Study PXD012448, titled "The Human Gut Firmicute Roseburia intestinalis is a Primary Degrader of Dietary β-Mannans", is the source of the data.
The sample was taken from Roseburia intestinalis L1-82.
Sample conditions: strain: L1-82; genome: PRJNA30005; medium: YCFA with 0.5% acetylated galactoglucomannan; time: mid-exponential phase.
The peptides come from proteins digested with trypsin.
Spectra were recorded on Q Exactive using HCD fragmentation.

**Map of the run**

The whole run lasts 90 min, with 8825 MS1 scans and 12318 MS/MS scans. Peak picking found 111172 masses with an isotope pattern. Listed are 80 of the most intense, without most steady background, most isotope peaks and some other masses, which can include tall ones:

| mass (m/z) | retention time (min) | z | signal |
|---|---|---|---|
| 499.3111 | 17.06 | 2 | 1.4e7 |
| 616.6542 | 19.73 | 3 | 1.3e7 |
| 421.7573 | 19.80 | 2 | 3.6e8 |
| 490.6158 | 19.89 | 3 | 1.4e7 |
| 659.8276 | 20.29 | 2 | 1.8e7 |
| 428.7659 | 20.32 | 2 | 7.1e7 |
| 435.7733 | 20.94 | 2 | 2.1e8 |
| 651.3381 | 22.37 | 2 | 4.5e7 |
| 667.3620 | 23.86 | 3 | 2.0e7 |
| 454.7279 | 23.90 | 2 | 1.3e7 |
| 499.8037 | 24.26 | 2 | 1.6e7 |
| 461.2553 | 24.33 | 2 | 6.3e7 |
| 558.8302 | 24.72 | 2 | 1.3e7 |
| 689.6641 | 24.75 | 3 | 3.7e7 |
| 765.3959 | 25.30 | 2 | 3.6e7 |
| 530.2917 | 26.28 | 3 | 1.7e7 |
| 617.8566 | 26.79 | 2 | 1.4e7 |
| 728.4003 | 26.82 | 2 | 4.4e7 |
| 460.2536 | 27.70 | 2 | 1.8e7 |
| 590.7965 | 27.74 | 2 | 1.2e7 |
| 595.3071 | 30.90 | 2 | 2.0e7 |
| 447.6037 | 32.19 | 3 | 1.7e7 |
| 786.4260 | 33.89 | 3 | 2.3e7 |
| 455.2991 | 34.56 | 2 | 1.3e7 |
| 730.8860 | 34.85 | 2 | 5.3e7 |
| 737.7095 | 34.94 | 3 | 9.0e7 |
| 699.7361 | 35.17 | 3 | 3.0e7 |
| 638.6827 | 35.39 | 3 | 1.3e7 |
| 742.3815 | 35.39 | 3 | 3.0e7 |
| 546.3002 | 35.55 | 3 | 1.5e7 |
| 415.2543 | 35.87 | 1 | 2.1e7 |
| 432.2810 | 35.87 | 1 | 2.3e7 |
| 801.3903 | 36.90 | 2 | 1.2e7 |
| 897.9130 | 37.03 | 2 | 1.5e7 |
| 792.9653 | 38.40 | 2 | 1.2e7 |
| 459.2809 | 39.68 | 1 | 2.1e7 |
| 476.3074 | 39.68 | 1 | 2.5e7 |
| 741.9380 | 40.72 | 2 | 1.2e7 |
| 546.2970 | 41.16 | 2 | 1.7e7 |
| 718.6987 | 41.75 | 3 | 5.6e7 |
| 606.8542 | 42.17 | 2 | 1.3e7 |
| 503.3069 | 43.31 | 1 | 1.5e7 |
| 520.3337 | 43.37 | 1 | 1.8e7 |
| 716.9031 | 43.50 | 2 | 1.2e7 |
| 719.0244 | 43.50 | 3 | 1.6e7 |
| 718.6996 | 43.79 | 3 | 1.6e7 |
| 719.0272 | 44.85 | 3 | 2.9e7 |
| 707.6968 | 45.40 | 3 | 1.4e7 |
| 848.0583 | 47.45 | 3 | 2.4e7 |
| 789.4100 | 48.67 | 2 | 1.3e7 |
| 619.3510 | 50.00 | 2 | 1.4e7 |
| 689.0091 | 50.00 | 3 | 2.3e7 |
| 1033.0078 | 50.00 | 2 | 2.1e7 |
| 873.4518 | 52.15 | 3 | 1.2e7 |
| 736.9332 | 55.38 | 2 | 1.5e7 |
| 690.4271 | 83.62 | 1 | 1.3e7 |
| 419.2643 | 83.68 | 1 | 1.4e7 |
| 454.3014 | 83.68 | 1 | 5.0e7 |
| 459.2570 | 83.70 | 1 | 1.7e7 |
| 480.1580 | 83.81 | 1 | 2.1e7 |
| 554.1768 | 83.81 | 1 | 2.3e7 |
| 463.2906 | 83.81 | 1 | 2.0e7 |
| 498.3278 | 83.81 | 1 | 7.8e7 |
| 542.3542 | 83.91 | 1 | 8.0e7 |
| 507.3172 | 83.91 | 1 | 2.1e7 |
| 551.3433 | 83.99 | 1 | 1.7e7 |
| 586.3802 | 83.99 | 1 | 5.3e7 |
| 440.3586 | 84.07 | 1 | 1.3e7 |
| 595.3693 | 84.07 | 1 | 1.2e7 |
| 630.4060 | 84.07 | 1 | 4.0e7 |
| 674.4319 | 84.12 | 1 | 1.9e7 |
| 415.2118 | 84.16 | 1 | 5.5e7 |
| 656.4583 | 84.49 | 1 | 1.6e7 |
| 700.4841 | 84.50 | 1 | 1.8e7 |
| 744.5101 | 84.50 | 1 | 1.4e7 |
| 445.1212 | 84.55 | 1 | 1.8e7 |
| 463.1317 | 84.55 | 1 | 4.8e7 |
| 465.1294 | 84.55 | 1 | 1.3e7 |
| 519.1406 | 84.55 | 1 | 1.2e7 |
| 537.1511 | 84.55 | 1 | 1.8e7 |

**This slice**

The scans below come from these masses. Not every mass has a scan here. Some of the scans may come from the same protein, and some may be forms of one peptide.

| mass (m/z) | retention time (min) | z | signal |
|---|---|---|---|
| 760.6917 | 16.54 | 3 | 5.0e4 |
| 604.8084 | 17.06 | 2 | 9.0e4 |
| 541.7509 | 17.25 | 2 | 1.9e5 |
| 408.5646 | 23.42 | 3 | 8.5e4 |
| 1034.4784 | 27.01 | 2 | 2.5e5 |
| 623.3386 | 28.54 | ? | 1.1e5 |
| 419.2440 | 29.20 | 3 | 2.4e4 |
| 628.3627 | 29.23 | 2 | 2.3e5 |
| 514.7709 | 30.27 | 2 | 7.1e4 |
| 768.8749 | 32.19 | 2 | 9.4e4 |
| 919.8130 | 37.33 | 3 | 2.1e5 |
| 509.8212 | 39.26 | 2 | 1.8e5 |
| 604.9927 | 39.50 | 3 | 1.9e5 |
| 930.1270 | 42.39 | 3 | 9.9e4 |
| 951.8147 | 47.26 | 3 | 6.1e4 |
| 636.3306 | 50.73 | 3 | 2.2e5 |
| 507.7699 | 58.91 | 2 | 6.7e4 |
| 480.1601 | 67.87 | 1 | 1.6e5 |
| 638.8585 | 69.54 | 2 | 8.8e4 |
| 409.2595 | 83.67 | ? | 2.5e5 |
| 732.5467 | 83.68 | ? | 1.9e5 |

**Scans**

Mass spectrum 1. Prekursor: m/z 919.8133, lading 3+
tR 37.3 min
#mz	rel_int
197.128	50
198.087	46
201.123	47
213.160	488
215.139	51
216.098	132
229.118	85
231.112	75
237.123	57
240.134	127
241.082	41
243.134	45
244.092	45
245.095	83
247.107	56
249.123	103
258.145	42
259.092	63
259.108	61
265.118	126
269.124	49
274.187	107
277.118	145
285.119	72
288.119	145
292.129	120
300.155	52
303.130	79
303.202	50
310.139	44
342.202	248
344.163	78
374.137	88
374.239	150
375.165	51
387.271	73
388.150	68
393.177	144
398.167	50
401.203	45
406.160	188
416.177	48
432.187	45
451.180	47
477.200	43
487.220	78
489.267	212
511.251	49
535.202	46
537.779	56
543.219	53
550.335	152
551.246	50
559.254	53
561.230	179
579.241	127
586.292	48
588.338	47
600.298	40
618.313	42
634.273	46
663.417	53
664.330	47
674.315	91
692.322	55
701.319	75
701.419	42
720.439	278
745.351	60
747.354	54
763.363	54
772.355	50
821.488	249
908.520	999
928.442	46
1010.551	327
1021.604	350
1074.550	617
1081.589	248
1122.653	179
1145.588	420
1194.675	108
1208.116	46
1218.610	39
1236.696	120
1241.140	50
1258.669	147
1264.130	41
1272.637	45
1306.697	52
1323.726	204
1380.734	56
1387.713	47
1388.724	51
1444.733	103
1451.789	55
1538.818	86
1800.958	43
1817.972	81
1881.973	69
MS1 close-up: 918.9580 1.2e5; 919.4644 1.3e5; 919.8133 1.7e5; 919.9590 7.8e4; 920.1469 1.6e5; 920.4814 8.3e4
First choice: IVEFEEKPM[Oxidation]VSQSNTISTGIYIVR via the M+1 peak
Reliability: confident
Not ruled out: none found
What each peak is: 213.160 is b2, 274.187 is y2, 285.119 is int SQS-H2O, 303.130 is int SQS, 342.202 is b3, 344.163 is int PM[Oxidation]V, 387.271 is y3, 388.150 is int EFE-H2O, 406.160 is int EFE, 489.267 is b4, 535.202 is int EFEE, 550.335 is y4, 559.254 is int PM[Oxidation]VSQ, 600.298 is b5-H2O, 618.313 is b5, 663.417 is y5, 720.439 is y6, 747.354 is b6, 821.488 is y7, 908.520 is y8, 1021.604 is y9, 1122.653 is y10, 1208.116 is y21^2+, 1218.610 is b10, 1236.696 is y11, 1264.130 is y22-NH3^2+, 1272.637 is y22^2+, 1306.697 is y12-NH3, 1323.726 is y12, 1451.789 is y13, 1538.818 is y14, 1817.972 is y17-CH4SO, 1881.973 is y17

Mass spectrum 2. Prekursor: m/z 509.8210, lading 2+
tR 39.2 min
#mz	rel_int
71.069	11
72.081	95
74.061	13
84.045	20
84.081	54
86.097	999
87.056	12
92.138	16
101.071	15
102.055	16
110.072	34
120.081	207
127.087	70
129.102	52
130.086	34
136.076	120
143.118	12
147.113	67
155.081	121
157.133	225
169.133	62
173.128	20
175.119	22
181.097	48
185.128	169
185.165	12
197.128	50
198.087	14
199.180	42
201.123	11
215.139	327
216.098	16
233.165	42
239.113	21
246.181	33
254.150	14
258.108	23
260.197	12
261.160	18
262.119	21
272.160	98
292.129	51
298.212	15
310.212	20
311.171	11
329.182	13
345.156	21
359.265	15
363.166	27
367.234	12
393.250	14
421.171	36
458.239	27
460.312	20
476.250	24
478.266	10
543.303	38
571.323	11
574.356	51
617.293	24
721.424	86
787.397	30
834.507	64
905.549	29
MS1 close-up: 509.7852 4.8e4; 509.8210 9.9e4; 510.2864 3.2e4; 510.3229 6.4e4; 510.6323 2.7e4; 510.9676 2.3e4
First choice: LALFNTIVK
Reliability: confident
Not ruled out: none found
What each peak is: 72.081 is immonium V, 74.061 is immonium T, 84.081 is immonium K-NH3, 86.097 is immonium L/I, 87.056 is immonium N, 120.081 is immonium F, 129.102 is y1-H2O, 130.086 is y1-NH3, 147.113 is y1, 157.133 is a2, 185.128 is b2, 197.128 is int TI-H2O, 198.087 is int NT-H2O, 215.139 is int TI, 216.098 is int NT, 233.165 is int LF-CO, 246.181 is y2, 261.160 is int LF, 262.119 is int FN, 298.212 is b3, 311.171 is int NTI-H2O, 329.182 is int NTI, 345.156 is int FNT-H2O, 359.265 is y3, 363.166 is int FNT, 460.312 is y4, 476.250 is int LFNT, 574.356 is y5, 721.424 is y6, 834.507 is y7, 905.549 is y8

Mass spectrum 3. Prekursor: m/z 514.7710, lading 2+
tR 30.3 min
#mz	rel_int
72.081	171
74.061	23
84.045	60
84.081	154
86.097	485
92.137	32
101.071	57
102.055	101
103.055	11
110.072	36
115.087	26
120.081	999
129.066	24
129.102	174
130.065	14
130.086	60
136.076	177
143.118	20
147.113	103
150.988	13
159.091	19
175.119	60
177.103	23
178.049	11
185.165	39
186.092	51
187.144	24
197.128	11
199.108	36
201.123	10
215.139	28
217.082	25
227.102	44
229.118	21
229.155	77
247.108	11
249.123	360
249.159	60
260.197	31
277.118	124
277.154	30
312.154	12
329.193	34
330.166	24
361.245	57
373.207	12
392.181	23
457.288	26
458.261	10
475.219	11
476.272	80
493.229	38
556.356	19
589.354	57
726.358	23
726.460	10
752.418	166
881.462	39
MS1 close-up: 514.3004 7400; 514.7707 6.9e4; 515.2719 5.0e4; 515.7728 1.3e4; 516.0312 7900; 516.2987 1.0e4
First choice: FEYIDTLK
Reliability: confident
Not ruled out: none found
What each peak is: 74.061 is immonium T, 84.045 is immonium E-H2O, 84.081 is immonium K-NH3, 86.097 is immonium L/I, 102.055 is immonium E, 120.081 is immonium F, 129.102 is y1-H2O, 130.086 is y1-NH3, 136.076 is immonium Y, 147.113 is y1, 187.144 is int TL-CO, 197.128 is int TL-H2O, 201.123 is int ID-CO, 215.139 is int TL, 217.082 is int DT, 229.118 is int ID, 249.123 is a2, 249.159 is int YI-CO, 260.197 is y2, 277.118 is b2, 277.154 is int YI, 312.154 is int IDT-H2O, 330.166 is int IDT, 361.245 is y3, 392.181 is int YID, 458.261 is y4-H2O, 476.272 is y4, 493.229 is int YIDT, 589.354 is y5, 752.418 is y6, 881.462 is y7

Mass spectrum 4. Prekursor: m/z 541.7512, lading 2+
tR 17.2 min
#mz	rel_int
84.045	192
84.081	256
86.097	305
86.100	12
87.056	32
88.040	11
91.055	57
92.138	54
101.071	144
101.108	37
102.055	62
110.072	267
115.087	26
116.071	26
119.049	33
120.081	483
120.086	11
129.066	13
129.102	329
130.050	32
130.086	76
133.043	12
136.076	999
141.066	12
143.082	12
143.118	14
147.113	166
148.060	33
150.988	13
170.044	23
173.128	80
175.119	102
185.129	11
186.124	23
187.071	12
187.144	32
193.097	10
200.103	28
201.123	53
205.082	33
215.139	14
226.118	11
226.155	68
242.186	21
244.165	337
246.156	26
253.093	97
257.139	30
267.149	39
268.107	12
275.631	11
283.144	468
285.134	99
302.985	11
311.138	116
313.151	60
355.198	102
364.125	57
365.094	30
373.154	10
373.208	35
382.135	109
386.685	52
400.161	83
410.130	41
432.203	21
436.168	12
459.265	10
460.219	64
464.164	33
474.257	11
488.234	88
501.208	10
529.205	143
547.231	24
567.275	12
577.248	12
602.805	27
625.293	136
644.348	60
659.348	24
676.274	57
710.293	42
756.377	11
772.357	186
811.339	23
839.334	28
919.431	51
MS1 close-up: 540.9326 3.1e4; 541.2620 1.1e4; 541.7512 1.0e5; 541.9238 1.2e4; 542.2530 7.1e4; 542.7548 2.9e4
First choice: YFFHDEPK
Reliability: confident
Not ruled out: none found
What each peak is: 84.045 is immonium E-H2O, 84.081 is immonium K-NH3, 88.040 is immonium D, 101.108 is immonium K, 102.055 is immonium E, 110.072 is immonium H, 120.081 is immonium F, 129.102 is y1-H2O, 130.086 is y1-NH3, 136.076 is immonium Y, 147.113 is y1, 226.155 is y2-H2O, 244.165 is y2, 253.093 is int HD, 257.139 is int FH-CO, 283.144 is a2, 285.134 is int FH, 311.138 is b2, 313.151 is y5^2+, 355.198 is y3-H2O, 364.125 is int HDE-H2O, 373.208 is y3, 382.135 is int HDE, 386.685 is y6^2+, 400.161 is int FHD, 432.203 is int FFH, 460.219 is y7^2+, 488.234 is y4, 529.205 is int FHDE, 547.231 is int FFHD, 625.293 is y5, 710.293 is b5, 772.357 is y6, 811.339 is a6, 839.334 is b6, 919.431 is y7
Likely also present: M[Oxidation]GC[Carbamidomethyl]VIQAAQGQNVAR (3+, m/z 540.27): 175.119 is y1, 246.156 is y2, 365.094 is b3, 459.265 is y4, 464.164 is b4, 577.248 is b5, 644.348 is y6

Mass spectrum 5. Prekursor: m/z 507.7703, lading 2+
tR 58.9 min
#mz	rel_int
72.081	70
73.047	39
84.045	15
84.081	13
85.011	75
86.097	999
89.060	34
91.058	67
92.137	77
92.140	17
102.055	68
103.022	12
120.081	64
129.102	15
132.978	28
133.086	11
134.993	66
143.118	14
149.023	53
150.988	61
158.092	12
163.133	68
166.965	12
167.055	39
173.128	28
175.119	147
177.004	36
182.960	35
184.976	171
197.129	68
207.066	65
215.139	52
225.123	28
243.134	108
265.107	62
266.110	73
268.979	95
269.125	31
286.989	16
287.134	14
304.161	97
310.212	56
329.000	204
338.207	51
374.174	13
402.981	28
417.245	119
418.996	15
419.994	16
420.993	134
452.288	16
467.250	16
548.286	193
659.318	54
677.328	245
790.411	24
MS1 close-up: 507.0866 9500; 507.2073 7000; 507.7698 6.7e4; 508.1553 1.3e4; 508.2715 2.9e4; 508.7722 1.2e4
First choice: [Gln->pyro-Glu]-QLIEMLER
Reliability: confident
Not ruled out: none found
What each peak is: 84.045 is a1, 86.097 is immonium L/I, 102.055 is immonium E, 158.092 is y1-NH3, 175.119 is y1, 197.129 is a2, 215.139 is int IE-CO, 225.123 is b2, 243.134 is int IE, 287.134 is y2-NH3, 304.161 is y2, 310.212 is a3, 338.207 is b3, 374.174 is int IEM, 417.245 is y3, 467.250 is b4, 548.286 is y4, 659.318 is y5-H2O, 677.328 is y5, 790.411 is y6

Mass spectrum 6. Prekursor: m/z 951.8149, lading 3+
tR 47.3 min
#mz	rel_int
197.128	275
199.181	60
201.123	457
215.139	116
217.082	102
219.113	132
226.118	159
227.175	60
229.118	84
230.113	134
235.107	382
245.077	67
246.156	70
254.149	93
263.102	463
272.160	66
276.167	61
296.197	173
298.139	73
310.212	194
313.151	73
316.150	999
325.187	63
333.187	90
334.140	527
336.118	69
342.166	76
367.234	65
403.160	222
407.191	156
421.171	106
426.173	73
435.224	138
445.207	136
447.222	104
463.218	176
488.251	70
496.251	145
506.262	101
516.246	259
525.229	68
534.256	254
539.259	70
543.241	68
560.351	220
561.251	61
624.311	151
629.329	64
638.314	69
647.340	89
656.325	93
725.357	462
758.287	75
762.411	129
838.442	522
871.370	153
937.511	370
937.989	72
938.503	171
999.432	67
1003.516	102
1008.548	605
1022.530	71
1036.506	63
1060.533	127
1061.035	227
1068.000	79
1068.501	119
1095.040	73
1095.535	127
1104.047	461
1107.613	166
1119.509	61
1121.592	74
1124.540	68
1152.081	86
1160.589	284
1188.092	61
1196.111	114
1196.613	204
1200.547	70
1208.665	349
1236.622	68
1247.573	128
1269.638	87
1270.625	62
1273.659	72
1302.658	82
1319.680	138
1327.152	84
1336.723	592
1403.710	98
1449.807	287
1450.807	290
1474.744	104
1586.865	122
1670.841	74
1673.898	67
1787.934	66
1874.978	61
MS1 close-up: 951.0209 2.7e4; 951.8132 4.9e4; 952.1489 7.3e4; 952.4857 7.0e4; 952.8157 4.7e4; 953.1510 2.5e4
First choice: SIDFALSNMSNSHIQTVAVLTQYSAR
Reliability: confident
Not ruled out: none found
What each peak is: 197.128 is int LT-H2O, 201.123 is b2, 215.139 is int LT, 219.113 is int FA, 229.118 is int ID, 230.113 is int QT, 235.107 is int DF-CO, 246.156 is y2, 254.149 is int ALS-H2O, 263.102 is int DF, 272.160 is int ALS, 298.139 is b3-H2O, 316.150 is b3, 333.187 is y3, 334.140 is int DFA, 426.173 is int SNSH, 435.224 is a4, 445.207 is b4-H2O, 447.222 is int IDFA, 463.218 is b4, 496.251 is y4, 506.262 is a5, 516.246 is b5-H2O, 534.256 is b5, 624.311 is y5, 629.329 is b6-H2O, 647.340 is b6, 725.357 is y6, 838.442 is y7, 937.511 is y8, 937.989 is y17^2+, 1003.516 is y18^2+, 1008.548 is y9, 1060.533 is y19^2+, 1061.035 is y19^2+ 13C, 1095.040 is y20-H2O^2+, 1095.535 is y20-NH3^2+, 1104.047 is y20^2+, 1107.613 is y10, 1152.081 is y21-NH3^2+, 1160.589 is y21^2+, 1196.111 is y22^2+, 1196.613 is y22^2+ 13C, 1208.665 is y11, 1269.638 is y23^2+, 1327.152 is y24^2+, 1336.723 is y12, 1449.807 is y13, 1450.807 is y13 13C, 1586.865 is y14, 1673.898 is y15, 1787.934 is y16, 1874.978 is y17

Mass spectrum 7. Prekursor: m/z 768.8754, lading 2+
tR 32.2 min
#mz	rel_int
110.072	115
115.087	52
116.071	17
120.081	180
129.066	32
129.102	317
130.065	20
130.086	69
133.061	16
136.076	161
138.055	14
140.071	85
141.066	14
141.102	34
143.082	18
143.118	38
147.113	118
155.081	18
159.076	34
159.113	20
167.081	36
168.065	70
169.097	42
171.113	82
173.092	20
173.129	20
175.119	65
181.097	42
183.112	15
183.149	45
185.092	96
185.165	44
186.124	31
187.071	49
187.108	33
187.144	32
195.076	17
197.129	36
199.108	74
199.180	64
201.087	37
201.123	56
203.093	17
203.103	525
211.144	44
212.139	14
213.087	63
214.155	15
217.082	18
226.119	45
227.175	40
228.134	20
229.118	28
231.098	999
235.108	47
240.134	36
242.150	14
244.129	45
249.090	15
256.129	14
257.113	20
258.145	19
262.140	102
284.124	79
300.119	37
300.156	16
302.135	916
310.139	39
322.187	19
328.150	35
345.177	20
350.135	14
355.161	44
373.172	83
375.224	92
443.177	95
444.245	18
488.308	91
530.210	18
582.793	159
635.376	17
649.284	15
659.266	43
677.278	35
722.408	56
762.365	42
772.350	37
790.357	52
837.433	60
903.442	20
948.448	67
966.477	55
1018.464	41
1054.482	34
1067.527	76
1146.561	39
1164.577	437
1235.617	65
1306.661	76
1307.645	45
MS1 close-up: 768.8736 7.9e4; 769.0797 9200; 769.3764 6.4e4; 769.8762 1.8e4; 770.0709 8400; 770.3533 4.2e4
First choice: TEAAPTEDSFLLDK
Reliability: confident
Not ruled out: none found
What each peak is: 115.087 is int AA-CO, 120.081 is immonium F, 129.102 is y1-H2O, 130.086 is y1-NH3, 141.102 is int AP-CO, 143.082 is int AA, 147.113 is y1, 169.097 is int AP, 171.113 is int PT-CO, 173.092 is int EA-CO, 181.097 is int PT-H2O, 199.108 is int PT, 199.180 is int LL-CO, 201.087 is int EA, 201.123 is int LD-CO, 203.103 is a2, 213.087 is b2-H2O, 227.175 is int LL, 229.118 is int LD, 231.098 is b2, 235.108 is int SF, 240.134 is int AAP, 244.129 is y2-H2O, 262.140 is y2, 284.124 is b3-H2O, 302.135 is b3, 310.139 is int PTE-H2O, 328.150 is int PTE, 345.177 is a4, 350.135 is int DSF, 355.161 is b4-H2O, 373.172 is b4, 375.224 is y3, 443.177 is int PTED, 488.308 is y4, 530.210 is int PTEDS, 582.793 is y10^2+, 635.376 is y5, 677.278 is int PTEDSF, 722.408 is y6, 837.433 is y7, 966.477 is y8, 1067.527 is y9, 1146.561 is y10-H2O, 1164.577 is y10, 1235.617 is y11, 1306.661 is y12

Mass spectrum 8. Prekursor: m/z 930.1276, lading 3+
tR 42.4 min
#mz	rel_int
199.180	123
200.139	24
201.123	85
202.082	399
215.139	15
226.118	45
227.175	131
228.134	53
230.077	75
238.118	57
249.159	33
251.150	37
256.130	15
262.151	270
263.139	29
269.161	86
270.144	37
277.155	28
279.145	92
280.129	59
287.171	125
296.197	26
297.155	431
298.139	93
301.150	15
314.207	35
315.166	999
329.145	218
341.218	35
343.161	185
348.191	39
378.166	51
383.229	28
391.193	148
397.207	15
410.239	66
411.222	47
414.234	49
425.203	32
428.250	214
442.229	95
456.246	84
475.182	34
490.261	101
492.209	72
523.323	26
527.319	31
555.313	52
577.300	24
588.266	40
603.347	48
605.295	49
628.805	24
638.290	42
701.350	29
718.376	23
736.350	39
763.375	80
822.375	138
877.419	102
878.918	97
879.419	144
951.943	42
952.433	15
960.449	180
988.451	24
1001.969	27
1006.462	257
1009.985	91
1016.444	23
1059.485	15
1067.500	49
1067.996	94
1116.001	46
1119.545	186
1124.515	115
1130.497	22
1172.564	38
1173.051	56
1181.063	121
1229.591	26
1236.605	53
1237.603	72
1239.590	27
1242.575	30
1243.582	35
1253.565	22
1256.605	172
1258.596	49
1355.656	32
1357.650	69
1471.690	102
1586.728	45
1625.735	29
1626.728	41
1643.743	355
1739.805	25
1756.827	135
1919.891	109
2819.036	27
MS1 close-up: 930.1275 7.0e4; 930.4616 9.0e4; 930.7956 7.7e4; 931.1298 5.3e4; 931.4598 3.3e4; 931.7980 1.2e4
First choice: NSIILNDVYIGDNTHIENC[Carbamidomethyl]IVESR
Reliability: confident
Not ruled out: none found
What each peak is: 199.180 is int II-CO, 200.139 is int LN-CO, 201.123 is int SI, 202.082 is b2, 227.175 is int II, 228.134 is int LN, 230.077 is int ND, 249.159 is int YI-CO, 251.150 is int HI, 262.151 is y2, 263.139 is int VY, 277.155 is int YI, 287.171 is a3, 296.197 is int SII-H2O, 297.155 is b3-H2O, 298.139 is b3-NH3, 314.207 is int SII, 315.166 is b3, 329.145 is int NDV, 341.218 is int ILN, 343.161 is int LND, 378.166 is int DVY, 391.193 is y3, 410.239 is b4-H2O, 411.222 is b4-NH3, 428.250 is b4, 442.229 is int LNDV, 456.246 is int ILND, 490.261 is y4, 492.209 is int NDVY, 523.323 is b5-H2O, 603.347 is y5, 628.805 is y10^2+, 736.350 is y12^2+, 763.375 is y6, 822.375 is y14^2+, 877.419 is y7, 878.918 is y15^2+, 879.419 is y15^2+ 13C, 951.943 is y16-NH3^2+, 960.449 is y16^2+, 988.451 is y8-H2O, 1006.462 is y8, 1009.985 is y17^2+, 1067.500 is y18^2+, 1067.996 is y18^2+ 13C, 1116.001 is y19-NH3^2+, 1119.545 is y9, 1124.515 is y19^2+, 1181.063 is y20^2+, 1237.603 is y21^2+, 1256.605 is y10, 1357.650 is y11, 1471.690 is y12, 1586.728 is y13, 1625.735 is y14-H2O, 1626.728 is y14-NH3, 1643.743 is y14, 1739.805 is y15-NH3, 1756.827 is y15, 1919.891 is y16

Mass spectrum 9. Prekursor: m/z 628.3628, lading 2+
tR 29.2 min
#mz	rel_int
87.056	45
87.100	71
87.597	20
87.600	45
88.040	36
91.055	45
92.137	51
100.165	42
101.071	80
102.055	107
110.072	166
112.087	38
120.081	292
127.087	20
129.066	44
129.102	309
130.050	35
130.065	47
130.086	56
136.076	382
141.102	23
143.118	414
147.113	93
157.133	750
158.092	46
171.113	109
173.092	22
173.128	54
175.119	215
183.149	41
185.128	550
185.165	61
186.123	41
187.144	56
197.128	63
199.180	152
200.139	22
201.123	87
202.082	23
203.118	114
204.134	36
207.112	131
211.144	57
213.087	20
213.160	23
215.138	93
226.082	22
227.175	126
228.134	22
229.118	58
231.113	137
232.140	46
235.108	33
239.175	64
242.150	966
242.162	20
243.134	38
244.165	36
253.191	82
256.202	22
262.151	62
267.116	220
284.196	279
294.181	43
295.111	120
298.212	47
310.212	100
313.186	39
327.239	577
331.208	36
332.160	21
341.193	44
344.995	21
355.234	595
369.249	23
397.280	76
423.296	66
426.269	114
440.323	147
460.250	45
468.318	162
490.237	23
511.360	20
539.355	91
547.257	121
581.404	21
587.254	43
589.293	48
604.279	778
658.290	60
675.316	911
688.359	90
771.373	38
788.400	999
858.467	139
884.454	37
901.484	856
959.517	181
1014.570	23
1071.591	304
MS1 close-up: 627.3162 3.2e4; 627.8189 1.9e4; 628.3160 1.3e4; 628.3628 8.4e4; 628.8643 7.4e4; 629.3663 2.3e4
First choice: AIGIILAGGNNSR
Reliability: confident
Not ruled out: none found
What each peak is: 87.056 is immonium N, 101.071 is int AG-CO, 112.087 is immonium R-NH3, 129.066 is int AG, 143.118 is int IG-CO, 157.133 is a2, 158.092 is y1-NH3, 171.113 is int IG, 175.119 is y1, 185.128 is b2, 199.180 is int II-CO, 202.082 is int NS, 227.175 is int II, 242.150 is b3, 262.151 is y2, 284.196 is int IGI, 298.212 is int ILA, 327.239 is a4, 355.234 is b4, 397.280 is int IGII, 440.323 is a5, 468.318 is b5, 490.237 is y4, 547.257 is y5, 581.404 is b6, 587.254 is y6-NH3, 604.279 is y6, 658.290 is y7-NH3, 675.316 is y7, 771.373 is y8-NH3, 788.400 is y8, 884.454 is y9-NH3, 901.484 is y9, 1014.570 is y10, 1071.591 is y11

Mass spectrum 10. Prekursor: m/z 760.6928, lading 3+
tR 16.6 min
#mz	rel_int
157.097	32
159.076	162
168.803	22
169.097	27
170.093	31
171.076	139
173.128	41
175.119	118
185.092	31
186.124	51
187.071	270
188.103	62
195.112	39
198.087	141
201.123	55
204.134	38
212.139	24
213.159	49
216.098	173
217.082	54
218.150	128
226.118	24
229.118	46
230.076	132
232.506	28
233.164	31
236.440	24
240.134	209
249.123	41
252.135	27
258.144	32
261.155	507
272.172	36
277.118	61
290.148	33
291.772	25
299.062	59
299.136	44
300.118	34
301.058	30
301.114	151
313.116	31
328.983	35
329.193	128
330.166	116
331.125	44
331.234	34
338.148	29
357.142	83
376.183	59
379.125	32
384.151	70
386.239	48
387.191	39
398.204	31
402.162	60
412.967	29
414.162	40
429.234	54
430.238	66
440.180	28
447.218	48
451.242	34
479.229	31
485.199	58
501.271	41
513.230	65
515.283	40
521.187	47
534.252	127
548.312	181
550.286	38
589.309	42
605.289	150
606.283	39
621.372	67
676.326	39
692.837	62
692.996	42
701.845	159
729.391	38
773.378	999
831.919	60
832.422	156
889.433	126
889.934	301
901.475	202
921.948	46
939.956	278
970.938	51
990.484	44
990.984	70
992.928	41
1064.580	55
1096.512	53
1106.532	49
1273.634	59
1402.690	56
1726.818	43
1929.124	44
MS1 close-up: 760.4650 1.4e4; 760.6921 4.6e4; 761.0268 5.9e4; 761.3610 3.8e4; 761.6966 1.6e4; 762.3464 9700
First choice: ADNTTDLFEDEKKPAASADGGK
Reliability: confident
Not ruled out: none found
What each peak is: 159.076 is a2, 169.097 is int PA, 186.124 is y2-H2O, 187.071 is b2, 188.103 is int NT-CO, 198.087 is int NT-H2O, 201.123 is int DL-CO, 204.134 is y2, 216.098 is int NT, 217.082 is int TD, 229.118 is int DL, 230.076 is int DN, 240.134 is int PAA, 249.123 is int FE-CO, 258.144 is int EK, 261.155 is y3, 277.118 is int FE, 301.114 is b3, 313.116 is int DNT-H2O, 330.166 is int TDL, 331.125 is int DNT, 376.183 is y4, 384.151 is b4-H2O, 386.239 is int EKK, 387.191 is y9^2+, 398.204 is int PAASA, 402.162 is b4, 447.218 is y5, 451.242 is y10^2+, 485.199 is b5-H2O, 513.230 is int PAASAD, 515.283 is y11^2+, 521.187 is int FEDE, 534.252 is y6, 605.289 is y7, 676.326 is y8, 692.837 is y14-H2O^2+, 701.845 is y14^2+, 773.378 is y9, 831.919 is y16^2+, 889.433 is y17^2+, 901.475 is y10, 939.956 is y18^2+, 990.484 is y19^2+, 990.984 is y19^2+ 13C, 1096.512 is y21-NH3^2+, 1273.634 is y13, 1402.690 is y14

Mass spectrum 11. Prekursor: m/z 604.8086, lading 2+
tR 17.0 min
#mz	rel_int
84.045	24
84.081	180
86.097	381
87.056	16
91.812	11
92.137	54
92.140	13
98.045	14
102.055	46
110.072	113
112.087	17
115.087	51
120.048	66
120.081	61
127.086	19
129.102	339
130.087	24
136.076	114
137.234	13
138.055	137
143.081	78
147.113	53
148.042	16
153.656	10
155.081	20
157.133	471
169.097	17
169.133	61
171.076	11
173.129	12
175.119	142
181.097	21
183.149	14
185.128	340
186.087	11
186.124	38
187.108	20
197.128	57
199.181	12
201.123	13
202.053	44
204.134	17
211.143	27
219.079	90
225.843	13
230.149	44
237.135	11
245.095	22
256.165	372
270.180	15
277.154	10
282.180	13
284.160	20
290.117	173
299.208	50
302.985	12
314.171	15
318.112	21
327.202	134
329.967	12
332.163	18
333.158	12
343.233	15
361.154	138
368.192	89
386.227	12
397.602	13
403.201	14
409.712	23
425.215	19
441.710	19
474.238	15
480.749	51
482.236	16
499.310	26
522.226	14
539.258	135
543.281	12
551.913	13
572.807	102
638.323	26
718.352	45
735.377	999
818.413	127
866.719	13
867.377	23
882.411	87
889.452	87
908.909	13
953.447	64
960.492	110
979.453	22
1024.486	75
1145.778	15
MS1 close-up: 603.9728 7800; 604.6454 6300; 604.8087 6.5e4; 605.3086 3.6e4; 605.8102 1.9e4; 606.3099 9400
First choice: AIAAM[Oxidation]PVGGSYR
Reliability: confident
Not ruled out: none found
What each peak is: 86.097 is immonium L/I, 112.087 is immonium R-NH3, 115.087 is int AA-CO, 136.076 is immonium Y, 143.081 is int AA, 157.133 is a2, 169.133 is int PV-CO, 175.119 is y1, 185.128 is b2, 197.128 is int PV, 219.079 is int AM[Oxidation], 245.095 is int M[Oxidation]P, 256.165 is b3, 290.117 is int AAM[Oxidation], 299.208 is a4, 327.202 is b4, 368.192 is y7^2+, 403.201 is int IAAM[Oxidation], 409.712 is y8-CH4SO^2+, 425.215 is y3, 441.710 is y8^2+, 474.238 is b5, 482.236 is y4, 522.226 is y5-NH3, 539.258 is y5, 572.807 is precursor-CH4SO^2+, 638.323 is y6, 718.352 is y7-NH3, 735.377 is y7, 818.413 is y8-CH4SO, 882.411 is y8, 889.452 is y9-CH4SO, 953.447 is y9, 960.492 is y10-CH4SO, 1024.486 is y10

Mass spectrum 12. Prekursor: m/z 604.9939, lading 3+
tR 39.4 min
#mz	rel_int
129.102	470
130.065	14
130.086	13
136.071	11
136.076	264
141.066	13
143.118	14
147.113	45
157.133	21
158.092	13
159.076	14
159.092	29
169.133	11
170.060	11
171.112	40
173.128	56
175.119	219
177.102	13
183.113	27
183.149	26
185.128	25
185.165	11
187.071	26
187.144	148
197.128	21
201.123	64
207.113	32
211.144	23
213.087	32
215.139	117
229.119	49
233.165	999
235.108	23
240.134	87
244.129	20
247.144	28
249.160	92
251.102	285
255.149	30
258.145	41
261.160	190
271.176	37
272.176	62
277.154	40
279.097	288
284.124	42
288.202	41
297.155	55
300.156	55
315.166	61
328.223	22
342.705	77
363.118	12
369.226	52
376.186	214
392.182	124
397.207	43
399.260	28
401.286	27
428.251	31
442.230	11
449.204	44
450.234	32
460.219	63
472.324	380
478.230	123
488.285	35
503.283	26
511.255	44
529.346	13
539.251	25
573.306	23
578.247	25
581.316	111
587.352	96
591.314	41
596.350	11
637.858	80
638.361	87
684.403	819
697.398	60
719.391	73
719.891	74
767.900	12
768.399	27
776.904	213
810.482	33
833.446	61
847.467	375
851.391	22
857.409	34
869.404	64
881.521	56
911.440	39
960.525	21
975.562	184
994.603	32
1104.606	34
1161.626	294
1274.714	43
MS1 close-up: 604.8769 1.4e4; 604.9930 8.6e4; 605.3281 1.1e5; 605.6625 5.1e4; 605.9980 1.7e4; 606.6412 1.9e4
First choice: FIDYIGEKYPDAILR
Reliability: confident
Not ruled out: none found
What each peak is: 136.076 is immonium Y, 143.118 is int IG-CO, 157.133 is int AI-CO, 158.092 is y1-NH3, 159.076 is int GE-CO, 171.112 is int IG, 175.119 is y1, 185.128 is int AI, 187.071 is int GE, 201.123 is int ID-CO, 213.087 is int PD, 229.119 is int ID, 233.165 is a2, 240.134 is int EK-H2O, 249.160 is int YI-CO, 251.102 is int DY-CO, 258.145 is int EK, 261.160 is b2, 271.176 is y2-NH3, 277.154 is int YI, 279.097 is int DY, 284.124 is int PDA, 288.202 is y2, 297.155 is int GEK-H2O, 300.156 is int IGE, 315.166 is int GEK, 342.705 is y6^2+, 376.186 is b3, 392.182 is int IDY, 397.207 is int PDAI, 401.286 is y3, 428.251 is int IGEK, 449.204 is int DYIG, 472.324 is y4, 478.230 is int GEKY, 488.285 is y8^2+, 511.255 is a4, 539.251 is b4, 581.316 is y10^2+, 587.352 is y5, 637.858 is y11^2+, 638.361 is y11^2+ 13C, 684.403 is y6, 719.391 is y12^2+, 719.891 is y12^2+ 13C, 767.900 is y13-H2O^2+, 776.904 is y13^2+, 833.446 is y14^2+, 847.467 is y7, 975.562 is y8, 1104.606 is y9, 1161.626 is y10, 1274.714 is y11
Likely also present: TLIAITNLPPR (2+, m/z 604.87): 215.139 is b2, 328.223 is b3, 369.226 is y3, 399.260 is b4, 596.350 is y5, 697.398 is y6, 810.482 is y7, 881.521 is y8, 994.603 is y9

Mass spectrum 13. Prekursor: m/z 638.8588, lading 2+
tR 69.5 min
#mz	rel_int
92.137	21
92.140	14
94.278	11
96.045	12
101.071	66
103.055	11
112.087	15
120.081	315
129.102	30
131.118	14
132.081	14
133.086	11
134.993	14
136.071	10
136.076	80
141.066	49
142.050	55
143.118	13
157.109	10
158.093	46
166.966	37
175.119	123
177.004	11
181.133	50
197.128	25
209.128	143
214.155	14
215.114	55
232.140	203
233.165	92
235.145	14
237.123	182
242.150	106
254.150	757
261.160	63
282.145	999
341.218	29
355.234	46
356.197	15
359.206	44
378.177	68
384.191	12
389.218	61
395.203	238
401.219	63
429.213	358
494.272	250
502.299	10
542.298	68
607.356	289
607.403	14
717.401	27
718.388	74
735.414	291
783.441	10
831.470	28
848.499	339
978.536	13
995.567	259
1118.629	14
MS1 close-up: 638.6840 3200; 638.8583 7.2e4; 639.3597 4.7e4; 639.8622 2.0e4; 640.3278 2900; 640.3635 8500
First choice: unknown

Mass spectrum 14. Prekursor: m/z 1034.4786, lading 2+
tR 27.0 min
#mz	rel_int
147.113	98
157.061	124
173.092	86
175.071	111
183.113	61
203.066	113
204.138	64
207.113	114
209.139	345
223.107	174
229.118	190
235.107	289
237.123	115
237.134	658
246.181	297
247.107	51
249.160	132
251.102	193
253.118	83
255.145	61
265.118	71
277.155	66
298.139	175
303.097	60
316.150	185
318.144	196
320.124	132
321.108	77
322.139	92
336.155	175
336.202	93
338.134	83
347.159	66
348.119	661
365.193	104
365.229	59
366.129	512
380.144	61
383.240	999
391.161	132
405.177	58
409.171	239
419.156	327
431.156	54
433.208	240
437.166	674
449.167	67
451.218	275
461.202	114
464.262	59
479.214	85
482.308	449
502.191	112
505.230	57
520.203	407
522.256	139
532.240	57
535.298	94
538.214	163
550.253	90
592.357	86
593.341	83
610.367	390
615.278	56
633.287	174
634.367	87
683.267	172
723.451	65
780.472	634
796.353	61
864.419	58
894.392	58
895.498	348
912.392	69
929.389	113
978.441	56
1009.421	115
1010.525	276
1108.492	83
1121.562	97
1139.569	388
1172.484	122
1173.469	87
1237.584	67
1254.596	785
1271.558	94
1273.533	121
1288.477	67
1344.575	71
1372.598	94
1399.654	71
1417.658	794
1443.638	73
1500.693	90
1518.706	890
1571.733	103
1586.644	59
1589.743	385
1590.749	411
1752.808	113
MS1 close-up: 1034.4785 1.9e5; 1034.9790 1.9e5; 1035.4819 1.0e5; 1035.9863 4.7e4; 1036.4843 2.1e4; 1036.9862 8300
First choice: no peptide assigned

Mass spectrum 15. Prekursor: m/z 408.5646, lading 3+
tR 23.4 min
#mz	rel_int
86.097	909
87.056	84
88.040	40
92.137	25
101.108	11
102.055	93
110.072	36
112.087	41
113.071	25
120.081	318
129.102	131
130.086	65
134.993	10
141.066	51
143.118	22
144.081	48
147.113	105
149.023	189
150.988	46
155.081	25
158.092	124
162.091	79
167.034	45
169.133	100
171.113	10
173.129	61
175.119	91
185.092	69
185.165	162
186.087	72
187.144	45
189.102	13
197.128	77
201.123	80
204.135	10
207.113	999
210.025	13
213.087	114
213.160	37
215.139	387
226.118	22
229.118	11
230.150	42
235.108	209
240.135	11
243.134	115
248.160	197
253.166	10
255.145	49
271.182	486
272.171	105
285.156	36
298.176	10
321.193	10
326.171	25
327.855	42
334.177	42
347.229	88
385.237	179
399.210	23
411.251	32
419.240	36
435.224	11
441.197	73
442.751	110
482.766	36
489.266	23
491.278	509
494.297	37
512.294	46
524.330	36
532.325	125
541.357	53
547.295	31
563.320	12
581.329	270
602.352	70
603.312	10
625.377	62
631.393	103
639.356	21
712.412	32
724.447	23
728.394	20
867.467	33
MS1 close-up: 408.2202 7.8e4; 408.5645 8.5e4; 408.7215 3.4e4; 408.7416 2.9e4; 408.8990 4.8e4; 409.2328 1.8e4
First choice: LEPDLDLRPR
Reliability: confident
Not ruled out: none found
What each peak is: 86.097 is immonium L/I, 88.040 is immonium D, 102.055 is immonium E, 112.087 is immonium R-NH3, 158.092 is y1-NH3, 175.119 is y1, 215.139 is a2, 243.134 is b2, 255.145 is y2-NH3, 271.182 is y4^2+, 272.171 is y2, 326.171 is int PDL, 327.855 is y8^3+, 385.237 is y6^2+, 411.251 is y3-NH3, 441.197 is int PDLD, 442.751 is y7^2+, 482.766 is y8-NH3^2+, 491.278 is y8^2+, 524.330 is y4-NH3, 541.357 is y4, 639.356 is y5-NH3, 867.467 is y7-NH3
Likely also present: SFSFVTK (2+, m/z 408.22): 147.113 is y1, 235.108 is b2, 248.160 is y2, 347.229 is y3, 494.297 is y4, 581.329 is y5, 728.394 is y6

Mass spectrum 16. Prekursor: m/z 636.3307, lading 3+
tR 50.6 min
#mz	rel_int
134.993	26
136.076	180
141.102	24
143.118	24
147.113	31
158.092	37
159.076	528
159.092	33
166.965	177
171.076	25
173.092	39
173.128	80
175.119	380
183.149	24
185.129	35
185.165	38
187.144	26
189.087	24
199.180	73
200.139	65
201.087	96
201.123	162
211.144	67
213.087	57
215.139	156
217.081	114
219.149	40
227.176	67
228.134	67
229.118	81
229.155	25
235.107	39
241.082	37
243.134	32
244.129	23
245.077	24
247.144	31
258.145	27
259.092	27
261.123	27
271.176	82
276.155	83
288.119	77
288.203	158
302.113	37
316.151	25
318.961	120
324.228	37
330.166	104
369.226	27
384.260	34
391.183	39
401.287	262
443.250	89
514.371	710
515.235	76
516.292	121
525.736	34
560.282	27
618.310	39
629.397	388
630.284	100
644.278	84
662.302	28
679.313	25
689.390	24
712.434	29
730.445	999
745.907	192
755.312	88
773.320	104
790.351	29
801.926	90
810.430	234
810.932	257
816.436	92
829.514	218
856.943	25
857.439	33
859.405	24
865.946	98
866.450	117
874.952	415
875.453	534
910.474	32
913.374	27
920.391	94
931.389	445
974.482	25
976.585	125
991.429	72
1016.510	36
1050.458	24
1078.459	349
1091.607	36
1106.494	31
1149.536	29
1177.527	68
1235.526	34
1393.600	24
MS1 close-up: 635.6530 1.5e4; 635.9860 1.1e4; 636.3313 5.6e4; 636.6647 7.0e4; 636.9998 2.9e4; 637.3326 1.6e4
First choice: SAEEGRWDFVTDILIR
Reliability: confident
Not ruled out: none found
What each peak is: 158.092 is y1-NH3, 159.076 is b2, 159.092 is immonium W, 173.092 is int AE-CO, 173.128 is int VT-CO, 175.119 is y1, 189.087 is int TD-CO, 199.180 is int IL-CO, 201.087 is int AE, 201.123 is int VT, 217.081 is int TD, 219.149 is int FV-CO, 227.176 is int IL, 229.118 is int DI, 241.082 is int EE-H2O, 247.144 is int FV, 259.092 is int EE, 271.176 is y2-NH3, 288.119 is b3, 288.203 is y2, 302.113 is int WD, 316.151 is int VTD, 330.166 is int TDI, 384.260 is y3-NH3, 401.287 is y3, 443.250 is int TDIL, 514.371 is y4, 515.235 is int GRWD, 629.397 is y5, 630.284 is b6, 712.434 is y6-H2O, 730.445 is y6, 745.907 is y12^2+, 810.430 is y13^2+, 810.932 is y13^2+ 13C, 829.514 is y7, 865.946 is y14-H2O^2+, 866.450 is y14-H2O^2+ 13C, 874.952 is y14^2+, 875.453 is y14^2+ 13C, 910.474 is y15^2+, 913.374 is b8-H2O, 931.389 is b8, 976.585 is y8, 1050.458 is a9, 1078.459 is b9, 1091.607 is y9, 1149.536 is a10, 1177.527 is b10, 1393.600 is b12

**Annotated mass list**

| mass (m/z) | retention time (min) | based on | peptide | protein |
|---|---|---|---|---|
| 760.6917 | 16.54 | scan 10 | ADNTTDLFEDEKKPAASADGGK | DUF2225 domain-containing protein (C7GGI5) |
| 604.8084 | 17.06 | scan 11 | AIAAM[Oxidation]PVGGSYR | glgD |
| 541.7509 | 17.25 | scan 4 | YFFHDEPK | glgD |
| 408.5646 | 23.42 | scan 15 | LEPDLDLRPR | DUF2225 domain-containing protein (C7GGI5) |
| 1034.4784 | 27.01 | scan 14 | unlabelled | - |
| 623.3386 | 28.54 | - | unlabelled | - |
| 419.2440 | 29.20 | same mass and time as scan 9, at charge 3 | AIGIILAGGNNSR | glgD |
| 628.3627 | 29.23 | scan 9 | AIGIILAGGNNSR | glgD |
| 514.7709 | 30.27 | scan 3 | FEYIDTLK | DUF2225 domain-containing protein (C7GGI5) |
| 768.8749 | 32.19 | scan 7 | TEAAPTEDSFLLDK | DUF2225 domain-containing protein (C7GGI5) |
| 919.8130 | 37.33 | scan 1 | IVEFEEKPM[Oxidation]VSQSNTISTGIYIVR via the M+1 peak | glgD |
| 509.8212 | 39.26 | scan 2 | LALFNTIVK | DUF2225 domain-containing protein (C7GGI5) |
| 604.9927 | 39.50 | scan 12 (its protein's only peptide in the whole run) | FIDYIGEKYPDAILR | Acetyltransferase, GNAT family (C7G8R8) (rests on one peptide) |
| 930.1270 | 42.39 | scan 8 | NSIILNDVYIGDNTHIENC[Carbamidomethyl]IVESR | glgD |
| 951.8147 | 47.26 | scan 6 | SIDFALSNMSNSHIQTVAVLTQYSAR | glgD |
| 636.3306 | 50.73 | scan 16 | SAEEGRWDFVTDILIR | glgD |
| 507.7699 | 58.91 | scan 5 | [Gln->pyro-Glu]-QLIEMLER | glgD |
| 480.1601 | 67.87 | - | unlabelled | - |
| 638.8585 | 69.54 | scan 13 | unlabelled | - |
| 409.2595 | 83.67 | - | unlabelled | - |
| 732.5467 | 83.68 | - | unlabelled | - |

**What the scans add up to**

- Scans 1, 4, 5, 6, 8, 9, 11 and 16: 8 peptides of Glucose-1-phosphate adenylyltransferase (glgD, C7G8C4). These scans cover residues 3-15, 24-61, 173-196, 199-222, 262-269 and 322-345 of its 372 residues.
- Scans 2, 3, 7, 10 and 15: 5 peptides of DUF2225 domain-containing protein (RIL182_02824, C7GGI5). These scans cover residues 14-49, 73-90 and 149-157 of its 283 residues.